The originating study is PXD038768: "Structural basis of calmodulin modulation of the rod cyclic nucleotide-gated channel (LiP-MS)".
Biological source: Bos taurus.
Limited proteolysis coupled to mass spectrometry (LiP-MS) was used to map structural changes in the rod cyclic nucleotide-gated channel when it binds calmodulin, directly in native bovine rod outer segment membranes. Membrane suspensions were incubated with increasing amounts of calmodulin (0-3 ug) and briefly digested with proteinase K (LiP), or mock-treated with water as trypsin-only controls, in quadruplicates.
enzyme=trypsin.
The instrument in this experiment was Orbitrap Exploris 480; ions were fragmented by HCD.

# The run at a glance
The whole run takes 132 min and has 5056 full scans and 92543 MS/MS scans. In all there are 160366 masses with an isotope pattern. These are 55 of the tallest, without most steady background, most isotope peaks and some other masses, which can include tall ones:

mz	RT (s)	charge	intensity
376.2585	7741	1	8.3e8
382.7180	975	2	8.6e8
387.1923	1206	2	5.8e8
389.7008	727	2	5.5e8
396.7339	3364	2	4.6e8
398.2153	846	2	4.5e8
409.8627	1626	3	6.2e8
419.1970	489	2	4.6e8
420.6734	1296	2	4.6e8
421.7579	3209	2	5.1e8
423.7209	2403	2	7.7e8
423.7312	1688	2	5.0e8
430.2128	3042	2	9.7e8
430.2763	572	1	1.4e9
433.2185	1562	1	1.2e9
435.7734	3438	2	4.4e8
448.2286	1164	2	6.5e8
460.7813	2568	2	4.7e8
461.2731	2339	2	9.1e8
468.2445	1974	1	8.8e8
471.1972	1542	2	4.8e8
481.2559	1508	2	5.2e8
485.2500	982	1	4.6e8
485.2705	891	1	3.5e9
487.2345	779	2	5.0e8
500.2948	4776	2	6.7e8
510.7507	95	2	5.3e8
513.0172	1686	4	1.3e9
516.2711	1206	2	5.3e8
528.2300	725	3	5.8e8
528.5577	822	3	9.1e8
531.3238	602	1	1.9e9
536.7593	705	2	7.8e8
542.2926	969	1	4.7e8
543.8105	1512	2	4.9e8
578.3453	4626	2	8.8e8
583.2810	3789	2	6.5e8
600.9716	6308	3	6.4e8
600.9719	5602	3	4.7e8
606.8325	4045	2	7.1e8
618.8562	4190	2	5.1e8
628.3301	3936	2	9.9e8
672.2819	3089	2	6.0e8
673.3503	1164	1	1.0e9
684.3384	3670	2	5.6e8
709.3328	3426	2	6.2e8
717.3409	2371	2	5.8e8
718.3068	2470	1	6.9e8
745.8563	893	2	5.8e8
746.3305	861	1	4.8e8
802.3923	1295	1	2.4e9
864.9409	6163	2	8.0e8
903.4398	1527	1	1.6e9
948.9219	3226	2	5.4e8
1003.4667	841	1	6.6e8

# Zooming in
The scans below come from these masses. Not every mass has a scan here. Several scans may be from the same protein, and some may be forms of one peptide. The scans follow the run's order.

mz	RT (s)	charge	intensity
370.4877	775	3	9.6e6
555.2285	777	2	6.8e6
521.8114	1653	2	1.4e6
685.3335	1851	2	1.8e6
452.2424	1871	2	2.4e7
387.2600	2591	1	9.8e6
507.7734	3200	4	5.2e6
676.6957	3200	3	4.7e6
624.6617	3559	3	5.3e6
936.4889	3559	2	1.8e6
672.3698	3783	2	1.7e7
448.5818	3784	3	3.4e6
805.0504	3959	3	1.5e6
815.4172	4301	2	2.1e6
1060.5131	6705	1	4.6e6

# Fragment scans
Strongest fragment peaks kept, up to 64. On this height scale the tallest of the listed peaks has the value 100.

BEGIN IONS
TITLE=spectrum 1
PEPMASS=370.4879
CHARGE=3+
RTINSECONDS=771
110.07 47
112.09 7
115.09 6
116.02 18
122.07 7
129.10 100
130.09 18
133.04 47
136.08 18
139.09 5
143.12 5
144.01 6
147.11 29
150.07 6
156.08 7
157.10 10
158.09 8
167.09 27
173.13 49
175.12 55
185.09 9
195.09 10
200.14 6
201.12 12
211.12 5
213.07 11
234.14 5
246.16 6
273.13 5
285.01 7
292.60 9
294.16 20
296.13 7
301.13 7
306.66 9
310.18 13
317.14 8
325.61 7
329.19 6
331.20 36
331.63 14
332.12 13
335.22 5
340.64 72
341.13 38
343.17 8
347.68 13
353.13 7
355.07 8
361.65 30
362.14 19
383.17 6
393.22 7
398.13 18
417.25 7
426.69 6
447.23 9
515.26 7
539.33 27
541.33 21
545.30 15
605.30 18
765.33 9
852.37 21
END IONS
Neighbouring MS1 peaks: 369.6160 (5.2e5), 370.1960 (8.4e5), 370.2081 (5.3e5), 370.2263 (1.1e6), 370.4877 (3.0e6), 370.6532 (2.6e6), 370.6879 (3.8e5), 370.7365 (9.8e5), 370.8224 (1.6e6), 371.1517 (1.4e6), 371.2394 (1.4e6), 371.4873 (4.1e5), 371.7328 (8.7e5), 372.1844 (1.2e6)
Suggested sequence: C(cam)PSC(cam)GTHYK
Reliability: 99%
Other candidates: none in contention
Ion assignments:
- imm H, 110.07
- y1-H2O, 129.10
- y1-NH3, 130.09
- a1, 133.04
- imm Y, 136.08
- y1, 147.11
- int(GTH), 296.13
- y2, 310.18
- y8^3, 317.14
- y6^2, 383.17
- y7^2, 426.69
- y3, 447.23
- y5, 605.30
- y6, 765.33
- y7, 852.37

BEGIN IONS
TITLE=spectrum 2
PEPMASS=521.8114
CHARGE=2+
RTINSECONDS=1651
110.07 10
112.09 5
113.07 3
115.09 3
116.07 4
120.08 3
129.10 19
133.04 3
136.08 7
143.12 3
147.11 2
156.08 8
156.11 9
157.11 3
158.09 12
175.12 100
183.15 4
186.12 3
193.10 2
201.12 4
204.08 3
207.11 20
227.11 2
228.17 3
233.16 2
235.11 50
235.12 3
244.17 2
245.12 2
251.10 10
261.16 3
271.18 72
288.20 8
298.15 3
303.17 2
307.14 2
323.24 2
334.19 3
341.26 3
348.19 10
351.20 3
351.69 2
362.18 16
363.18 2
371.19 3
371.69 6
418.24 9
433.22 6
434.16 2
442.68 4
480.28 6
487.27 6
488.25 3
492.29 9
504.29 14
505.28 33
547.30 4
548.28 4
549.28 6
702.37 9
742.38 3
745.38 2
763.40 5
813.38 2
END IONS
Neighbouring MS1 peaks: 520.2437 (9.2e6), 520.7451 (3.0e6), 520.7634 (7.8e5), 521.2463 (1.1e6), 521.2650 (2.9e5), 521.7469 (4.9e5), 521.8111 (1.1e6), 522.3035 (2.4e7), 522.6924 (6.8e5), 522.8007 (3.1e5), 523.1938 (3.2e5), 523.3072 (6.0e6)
Suggested sequence: no peptide assigned

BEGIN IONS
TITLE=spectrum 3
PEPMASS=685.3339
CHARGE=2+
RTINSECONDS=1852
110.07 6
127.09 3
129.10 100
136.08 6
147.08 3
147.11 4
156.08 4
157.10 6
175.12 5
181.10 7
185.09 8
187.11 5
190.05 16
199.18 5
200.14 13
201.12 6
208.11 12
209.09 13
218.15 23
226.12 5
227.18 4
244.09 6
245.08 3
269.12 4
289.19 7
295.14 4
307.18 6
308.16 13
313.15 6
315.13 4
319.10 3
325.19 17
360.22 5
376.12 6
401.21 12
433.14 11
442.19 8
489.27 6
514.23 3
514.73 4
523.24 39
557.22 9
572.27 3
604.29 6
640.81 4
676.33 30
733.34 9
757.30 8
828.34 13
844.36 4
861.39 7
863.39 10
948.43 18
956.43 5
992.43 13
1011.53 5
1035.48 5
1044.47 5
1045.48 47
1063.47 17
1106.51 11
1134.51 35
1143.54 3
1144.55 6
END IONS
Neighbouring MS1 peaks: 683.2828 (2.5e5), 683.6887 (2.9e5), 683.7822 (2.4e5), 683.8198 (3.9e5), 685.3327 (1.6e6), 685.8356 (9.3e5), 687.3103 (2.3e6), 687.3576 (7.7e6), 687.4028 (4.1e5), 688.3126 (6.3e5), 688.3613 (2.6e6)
Suggested sequence: QPVPSQEDEAAKA
Reliability: 99%
Other candidates: none in contention
Ion assignments:
- int(PS-CO), 157.10
- int(PS), 185.09
- y2-H2O, 200.14
- y2-NH3, 201.12
- b2-H2O, 208.11
- b2-NH3, 209.09
- y2, 218.15
- b2, 226.12
- int(ED), 245.08
- y3, 289.19
- int(PSQ-H2O), 295.14
- b3-H2O, 307.18
- b3-NH3, 308.16
- int(PSQ), 313.15
- b3, 325.19
- y4, 360.22
- int(PSQE), 442.19
- y5, 489.27
- y10-H2O^2, 514.23
- y10-NH3^2, 514.73
- y10^2, 523.24
- int(PSQED), 557.22
- y6, 604.29
- b12^2, 640.81
- prec-H2O^2, 676.33
- y7, 733.34
- y8-NH3, 844.36
- y8, 861.39
- b8-H2O, 863.39
- y9, 948.43
- b9-H2O, 992.43
- y10, 1045.48
- b10-H2O, 1063.47
- b11-H2O, 1134.51
- y11, 1144.55

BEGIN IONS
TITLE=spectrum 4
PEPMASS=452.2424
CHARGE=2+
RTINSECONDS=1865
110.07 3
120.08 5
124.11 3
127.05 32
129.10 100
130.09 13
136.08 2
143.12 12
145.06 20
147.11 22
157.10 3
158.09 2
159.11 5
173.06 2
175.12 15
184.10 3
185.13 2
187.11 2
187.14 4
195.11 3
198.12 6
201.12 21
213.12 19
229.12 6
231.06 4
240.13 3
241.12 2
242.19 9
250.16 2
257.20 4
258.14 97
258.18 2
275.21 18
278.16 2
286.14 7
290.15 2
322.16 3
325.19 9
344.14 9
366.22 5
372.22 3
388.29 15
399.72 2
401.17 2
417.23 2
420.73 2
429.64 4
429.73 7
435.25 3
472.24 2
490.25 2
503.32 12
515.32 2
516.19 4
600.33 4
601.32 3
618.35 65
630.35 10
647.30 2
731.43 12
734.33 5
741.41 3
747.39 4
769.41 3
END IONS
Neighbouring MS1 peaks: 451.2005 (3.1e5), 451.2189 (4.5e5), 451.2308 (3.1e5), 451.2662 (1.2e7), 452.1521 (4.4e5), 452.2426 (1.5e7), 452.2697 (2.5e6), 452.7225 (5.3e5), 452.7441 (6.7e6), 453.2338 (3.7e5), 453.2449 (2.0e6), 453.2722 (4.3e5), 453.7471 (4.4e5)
Suggested sequence: (cam)-DLDDLKK
Reliability: 90%
Other candidates: none in contention
Ion assignments:
- y1-H2O, 129.10
- y1-NH3, 130.09
- a1, 145.06
- y1, 147.11
- b1, 173.06
- int(LD-CO), 201.12
- int(LD), 229.12
- int(DD), 231.06
- int(LK), 242.19
- y2-H2O, 257.20
- a2, 258.14
- y2-NH3, 258.18
- y2, 275.21
- b2, 286.14
- int(LDD), 344.14
- y6^2, 366.22
- y3, 388.29
- b3, 401.17
- int(DDLK), 472.24
- y4, 503.32
- b4, 516.19
- y5-H2O, 600.33
- y5-NH3, 601.32
- y5, 618.35
- y6, 731.43

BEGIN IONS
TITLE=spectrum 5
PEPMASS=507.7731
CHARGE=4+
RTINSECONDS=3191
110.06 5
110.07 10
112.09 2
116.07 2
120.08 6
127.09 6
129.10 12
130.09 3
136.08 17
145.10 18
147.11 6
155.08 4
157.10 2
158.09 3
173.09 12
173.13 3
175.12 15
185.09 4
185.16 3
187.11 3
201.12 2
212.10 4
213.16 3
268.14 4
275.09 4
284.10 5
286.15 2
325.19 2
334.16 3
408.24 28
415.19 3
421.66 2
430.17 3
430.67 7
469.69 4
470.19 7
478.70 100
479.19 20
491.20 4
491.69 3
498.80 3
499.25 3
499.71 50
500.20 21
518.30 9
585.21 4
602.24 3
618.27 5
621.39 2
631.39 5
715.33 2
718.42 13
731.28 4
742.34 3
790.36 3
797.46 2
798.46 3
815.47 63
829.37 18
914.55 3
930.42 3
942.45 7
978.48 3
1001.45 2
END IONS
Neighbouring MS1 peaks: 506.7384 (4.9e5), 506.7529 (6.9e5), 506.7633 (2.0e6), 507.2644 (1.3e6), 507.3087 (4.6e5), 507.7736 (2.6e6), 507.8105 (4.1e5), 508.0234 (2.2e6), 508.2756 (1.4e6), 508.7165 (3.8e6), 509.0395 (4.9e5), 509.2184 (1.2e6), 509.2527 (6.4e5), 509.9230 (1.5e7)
Suggested sequence: ATSGTKEDPNLVPSITNKR
Reliability: 99%
Other candidates: none in contention
Ion assignments:
- imm R-NH3, 112.09
- a2, 145.10
- b2-H2O, 155.08
- y1-NH3, 158.09
- b2, 173.09
- y1, 175.12
- int(PNL), 325.19
- y7^2, 408.24
- y4, 518.30
- y5, 631.39
- y6, 718.42
- b8, 790.36
- y7-H2O, 797.46
- y7, 815.47
- y8, 914.55
- b10, 1001.45

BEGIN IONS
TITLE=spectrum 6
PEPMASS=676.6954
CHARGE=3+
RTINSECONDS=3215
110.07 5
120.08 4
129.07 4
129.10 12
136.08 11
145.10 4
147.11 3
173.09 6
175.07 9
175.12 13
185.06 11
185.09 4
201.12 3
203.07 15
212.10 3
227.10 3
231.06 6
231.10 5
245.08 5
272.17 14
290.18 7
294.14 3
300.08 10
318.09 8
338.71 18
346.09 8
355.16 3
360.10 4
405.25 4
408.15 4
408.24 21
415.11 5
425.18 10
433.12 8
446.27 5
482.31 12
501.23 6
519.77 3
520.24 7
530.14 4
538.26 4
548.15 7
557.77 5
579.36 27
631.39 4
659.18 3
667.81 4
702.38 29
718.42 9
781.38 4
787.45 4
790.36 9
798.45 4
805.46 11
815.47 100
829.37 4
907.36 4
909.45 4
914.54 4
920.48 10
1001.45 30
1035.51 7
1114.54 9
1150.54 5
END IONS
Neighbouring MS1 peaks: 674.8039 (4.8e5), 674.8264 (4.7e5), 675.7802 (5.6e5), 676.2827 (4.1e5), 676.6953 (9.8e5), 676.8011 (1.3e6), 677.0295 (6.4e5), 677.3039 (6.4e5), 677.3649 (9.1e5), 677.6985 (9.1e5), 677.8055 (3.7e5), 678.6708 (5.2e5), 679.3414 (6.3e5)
Same neutral mass as scan 5, at another charge and at about the same time. The peaks in common include that scan's b8, b10, y1, y5, y6, y7, y7^2 and y8.
Suggested sequence: ATSGTKEDPNLVPSITNKR
Reliability: 90%
Other candidates: none in contention
Ion assignments:
- a2, 145.10
- b2, 173.09
- y1, 175.12
- y7^2, 408.24
- b10^2, 501.23
- b11^2, 557.77
- y5, 631.39
- y6, 718.42
- b8, 790.36
- y7-NH3, 798.45
- y7, 815.47
- y8, 914.54
- b10, 1001.45
- b11, 1114.54

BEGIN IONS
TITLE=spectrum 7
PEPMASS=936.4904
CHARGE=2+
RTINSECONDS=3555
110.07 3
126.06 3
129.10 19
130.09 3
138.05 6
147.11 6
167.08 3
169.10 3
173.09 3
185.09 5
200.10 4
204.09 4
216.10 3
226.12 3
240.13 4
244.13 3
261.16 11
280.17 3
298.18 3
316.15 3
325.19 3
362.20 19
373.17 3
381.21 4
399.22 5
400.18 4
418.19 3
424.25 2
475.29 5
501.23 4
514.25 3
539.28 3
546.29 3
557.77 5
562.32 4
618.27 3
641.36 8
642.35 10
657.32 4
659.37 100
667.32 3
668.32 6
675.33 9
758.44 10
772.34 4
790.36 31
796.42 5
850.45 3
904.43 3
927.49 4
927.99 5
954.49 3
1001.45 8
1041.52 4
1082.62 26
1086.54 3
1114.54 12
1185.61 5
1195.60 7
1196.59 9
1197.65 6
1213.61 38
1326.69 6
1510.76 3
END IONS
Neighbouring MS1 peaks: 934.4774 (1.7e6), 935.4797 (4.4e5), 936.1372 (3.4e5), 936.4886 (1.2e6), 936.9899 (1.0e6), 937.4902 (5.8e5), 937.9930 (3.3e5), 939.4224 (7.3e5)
Against scan 5, the neutral mass is about 156.10 Da lighter. Recurring here: scan 5's b2, b8 and b10. Shifted by that mass: that scan's y4 to 362.20 (y3 here), y5 to 475.29 (y4 here), y6 to 562.32 (y5 here), y7 to 659.37 (y6 here), y8 to 758.44 (y7 here).
Suggested sequence: ATSGTKEDPNLVPSITNK
Reliability: 99%
Other candidates: none in contention
Ion assignments:
- y1-H2O, 129.10
- y1-NH3, 130.09
- y1, 147.11
- int(PS-H2O), 167.08
- b2, 173.09
- int(PS), 185.09
- int(TN), 216.10
- y2-NH3, 244.13
- y2, 261.16
- int(PSI-H2O), 280.17
- int(PSI), 298.18
- int(PNL), 325.19
- y3, 362.20
- int(KED), 373.17
- int(PSIT), 399.22
- b5-H2O, 400.18
- b5, 418.19
- int(PNLV), 424.25
- y4, 475.29
- b10^2, 501.23
- b6, 546.29
- b11^2, 557.77
- y5, 562.32
- y6-H2O, 641.36
- y6-NH3, 642.35
- b7-H2O, 657.32
- y6, 659.37
- b7, 675.33
- y7, 758.44
- b8-H2O, 772.34
- b8, 790.36
- y16^2, 850.45
- prec-H2O^2, 927.49
- prec-H2O^2 iso1, 927.99
- b10, 1001.45
- y10, 1082.62
- a11, 1086.54
- b11, 1114.54
- a12, 1185.61
- b12-H2O, 1195.60
- b12-NH3, 1196.59
- y11, 1197.65
- b12, 1213.61
- y12, 1326.69

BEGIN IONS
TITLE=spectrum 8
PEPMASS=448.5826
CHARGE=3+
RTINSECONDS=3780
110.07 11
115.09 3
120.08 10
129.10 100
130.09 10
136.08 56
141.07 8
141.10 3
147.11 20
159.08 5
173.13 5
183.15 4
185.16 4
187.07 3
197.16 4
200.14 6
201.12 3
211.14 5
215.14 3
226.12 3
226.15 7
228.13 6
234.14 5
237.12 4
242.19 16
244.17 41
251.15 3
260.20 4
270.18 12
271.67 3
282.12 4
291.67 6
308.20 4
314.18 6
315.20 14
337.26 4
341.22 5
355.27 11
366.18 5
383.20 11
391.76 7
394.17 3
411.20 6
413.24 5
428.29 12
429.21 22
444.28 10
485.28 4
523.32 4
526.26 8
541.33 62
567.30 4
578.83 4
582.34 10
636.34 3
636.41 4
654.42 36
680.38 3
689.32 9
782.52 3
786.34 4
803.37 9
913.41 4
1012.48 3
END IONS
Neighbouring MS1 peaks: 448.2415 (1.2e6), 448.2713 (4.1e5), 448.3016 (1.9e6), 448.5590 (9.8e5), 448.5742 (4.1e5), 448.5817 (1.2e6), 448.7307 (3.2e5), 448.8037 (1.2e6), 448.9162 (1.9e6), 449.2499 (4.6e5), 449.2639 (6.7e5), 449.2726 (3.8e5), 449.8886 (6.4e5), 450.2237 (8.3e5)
Suggested sequence: KGQDPYNILAPK
Reliability: 99%
Other candidates: none in contention
Ion assignments:
- y1-H2O, 129.10
- y1-NH3, 130.09
- imm Y, 136.08
- y1, 147.11
- y2-H2O, 226.15
- y2, 244.17
- b3, 314.18
- y3, 315.20
- int(NIL), 341.22
- b4-H2O, 411.20
- y4, 428.29
- b4, 429.21
- b5, 526.26
- b6, 689.32
- b7-NH3, 786.34
- b7, 803.37
Probable second peptide in the scan: LKLPPLSK (2+, m/z 448.30): y2 234.14, b2 242.19, b3 355.27, y4 444.28, y5 541.33, y6 654.42

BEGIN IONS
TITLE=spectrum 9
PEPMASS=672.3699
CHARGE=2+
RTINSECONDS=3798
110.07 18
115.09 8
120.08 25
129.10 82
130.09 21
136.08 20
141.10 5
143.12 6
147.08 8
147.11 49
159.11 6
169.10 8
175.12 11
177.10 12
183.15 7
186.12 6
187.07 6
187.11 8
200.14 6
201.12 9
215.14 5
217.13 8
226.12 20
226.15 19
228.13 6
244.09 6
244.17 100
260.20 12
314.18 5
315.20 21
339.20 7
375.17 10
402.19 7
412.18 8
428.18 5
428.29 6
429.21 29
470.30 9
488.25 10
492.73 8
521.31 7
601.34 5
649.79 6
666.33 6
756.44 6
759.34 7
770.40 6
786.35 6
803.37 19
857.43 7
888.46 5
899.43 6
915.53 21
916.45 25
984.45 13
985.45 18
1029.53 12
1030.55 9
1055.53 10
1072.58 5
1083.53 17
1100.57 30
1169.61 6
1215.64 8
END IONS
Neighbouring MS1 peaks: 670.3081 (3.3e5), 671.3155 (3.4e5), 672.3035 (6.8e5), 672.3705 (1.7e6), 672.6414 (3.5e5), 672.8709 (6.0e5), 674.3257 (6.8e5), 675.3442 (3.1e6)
The same neutral mass as scan 8, in a different charge state and at about the same time. Shared peaks include scan 8's b3, b4, b7, y1, y2, y3 and y4.
Suggested sequence: KGQDPYNILAPK
Reliability: 99%
Other candidates: none in contention
Ion assignments:
- y1-H2O, 129.10
- y1-NH3, 130.09
- imm Y, 136.08
- y1, 147.11
- b2-NH3, 169.10
- b2, 186.12
- int(NI-CO), 200.14
- y2-H2O, 226.15
- int(NI), 228.13
- int(QD), 244.09
- y2, 244.17
- b3, 314.18
- y3, 315.20
- int(PYN), 375.17
- b7^2, 402.19
- b4-NH3, 412.18
- y4, 428.29
- b4, 429.21
- int(PYNI), 488.25
- int(PYNIL), 601.34
- b7-NH3, 786.35
- b7, 803.37
- a8, 888.46
- b8-NH3, 899.43
- y8, 915.53
- b8, 916.45
- b9, 1029.53
- y9, 1030.55
- a10, 1072.58
- b10, 1100.57
- y11, 1215.64

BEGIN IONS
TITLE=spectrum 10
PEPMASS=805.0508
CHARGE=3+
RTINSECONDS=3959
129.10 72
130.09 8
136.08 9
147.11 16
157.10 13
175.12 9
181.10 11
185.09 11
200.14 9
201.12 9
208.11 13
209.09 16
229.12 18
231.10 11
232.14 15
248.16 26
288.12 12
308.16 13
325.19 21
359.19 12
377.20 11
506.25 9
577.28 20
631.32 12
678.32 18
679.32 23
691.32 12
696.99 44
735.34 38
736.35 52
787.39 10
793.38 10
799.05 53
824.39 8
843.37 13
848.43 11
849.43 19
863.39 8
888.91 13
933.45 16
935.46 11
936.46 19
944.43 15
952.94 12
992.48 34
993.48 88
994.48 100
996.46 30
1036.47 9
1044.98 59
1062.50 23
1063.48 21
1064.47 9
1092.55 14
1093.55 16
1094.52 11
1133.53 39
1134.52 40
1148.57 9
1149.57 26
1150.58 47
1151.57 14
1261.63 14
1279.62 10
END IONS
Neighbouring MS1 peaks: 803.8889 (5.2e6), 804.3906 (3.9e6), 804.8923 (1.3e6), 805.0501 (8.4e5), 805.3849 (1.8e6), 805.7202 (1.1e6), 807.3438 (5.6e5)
Relative to scan 3, the neutral mass is about 1043.48 Da heavier. Shared peaks include scan 3's b3. Moved by the same mass, divided by the ion's charge: scan 3's y2 to 1261.63 (y11 here), y10^2 to 1044.98 (y19^2 here).
Suggested sequence: QPVPSQEDEAAKAEEQVAEETK
Reliability: 99%
Other candidates: none in contention
Ion assignments:
- y1-H2O, 129.10
- y1-NH3, 130.09
- y1, 147.11
- int(PS-CO), 157.10
- int(PS), 185.09
- int(AK), 200.14
- b2-H2O, 208.11
- b2-NH3, 209.09
- int(ET), 231.10
- y2, 248.16
- b3-NH3, 308.16
- b3, 325.19
- y3-H2O, 359.19
- y3, 377.20
- y4, 506.25
- y5, 577.28
- y11^2, 631.32
- y19^3, 696.99
- y7-NH3, 787.39
- prec-H2O^3, 799.05
- y15^2, 824.39
- b8-H2O, 863.39
- y16^2, 888.91
- y8, 933.45
- y17-NH3^2, 944.43
- y17^2, 952.94
- y18^2, 996.46
- y19-NH3^2, 1036.47
- y19^2, 1044.98
- y9, 1062.50
- y20^2, 1094.52
- y10, 1133.53
- y11, 1261.63

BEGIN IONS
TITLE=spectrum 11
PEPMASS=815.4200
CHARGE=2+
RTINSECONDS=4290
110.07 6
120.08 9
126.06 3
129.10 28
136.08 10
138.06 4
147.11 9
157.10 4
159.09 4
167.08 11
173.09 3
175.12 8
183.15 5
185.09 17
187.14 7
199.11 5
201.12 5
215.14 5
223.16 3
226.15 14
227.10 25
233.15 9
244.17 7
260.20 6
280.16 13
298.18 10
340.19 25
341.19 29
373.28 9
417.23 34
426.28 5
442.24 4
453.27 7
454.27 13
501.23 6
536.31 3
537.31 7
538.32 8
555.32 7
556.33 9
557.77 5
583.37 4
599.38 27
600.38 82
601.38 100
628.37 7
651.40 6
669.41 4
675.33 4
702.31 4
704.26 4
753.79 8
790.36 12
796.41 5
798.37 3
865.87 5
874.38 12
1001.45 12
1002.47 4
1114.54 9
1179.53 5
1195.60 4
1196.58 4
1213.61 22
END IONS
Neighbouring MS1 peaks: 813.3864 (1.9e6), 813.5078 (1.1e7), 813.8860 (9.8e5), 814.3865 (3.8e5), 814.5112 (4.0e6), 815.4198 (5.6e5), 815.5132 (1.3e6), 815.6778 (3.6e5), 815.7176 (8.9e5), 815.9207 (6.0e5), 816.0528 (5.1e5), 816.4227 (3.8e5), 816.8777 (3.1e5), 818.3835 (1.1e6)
Compared with scan 7, this peptide measures about 242.14 Da lighter. The peaks in common include that scan's b2, b7, b8, b10, b10^2, b11, b11^2 and b12. Moved by the same mass: that scan's y4 to 233.15 (y2 here), y6 to 417.23 (y4 here).
Suggested sequence: ATSGTKEDPNLVPSIT
Reliability: 90%
Other candidates: none in contention
Ion assignments:
- b2, 173.09
- y2-H2O, 215.14
- y2, 233.15
- y4, 417.23
- b10^2, 501.23
- b11^2, 557.77
- b7, 675.33
- b8, 790.36
- b10, 1001.45
- b11, 1114.54
- b12-H2O, 1195.60
- b12-NH3, 1196.58
- b12, 1213.61

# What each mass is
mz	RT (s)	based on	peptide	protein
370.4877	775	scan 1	C(cam)PSC(cam)GTHYK	COX5B
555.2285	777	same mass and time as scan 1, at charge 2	C(cam)PSC(cam)GTHYK	COX5B
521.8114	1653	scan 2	unknown	-
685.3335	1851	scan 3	QPVPSQEDEAAKA	SNCG
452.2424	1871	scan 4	(cam)-DLDDLKK	ATP1A3
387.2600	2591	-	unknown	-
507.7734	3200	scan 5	ATSGTKEDPNLVPSITNKR	COX5B
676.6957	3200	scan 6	ATSGTKEDPNLVPSITNKR	COX5B
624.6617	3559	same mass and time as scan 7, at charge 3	ATSGTKEDPNLVPSITNK	COX5B
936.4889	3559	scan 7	ATSGTKEDPNLVPSITNK	COX5B
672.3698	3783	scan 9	KGQDPYNILAPK	COX5B
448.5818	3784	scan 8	KGQDPYNILAPK	COX5B
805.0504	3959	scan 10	QPVPSQEDEAAKAEEQVAEETK	SNCG
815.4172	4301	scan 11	ATSGTKEDPNLVPSIT	COX5B
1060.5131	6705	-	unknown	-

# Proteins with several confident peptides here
- Scans 1, 5, 6, 7, 8, 9 and 11: 5 peptides of Cytochrome c oxidase subunit 5B, mitochondrial (COX5B, P00428). These scans cover residues 57-87 and 113-121 of its 129 residues.
- Scans 3 and 10: 2 peptides of Gamma-synuclein (SNCG, Q9NZ50). These scans cover residues 102-123 of its 127 residues.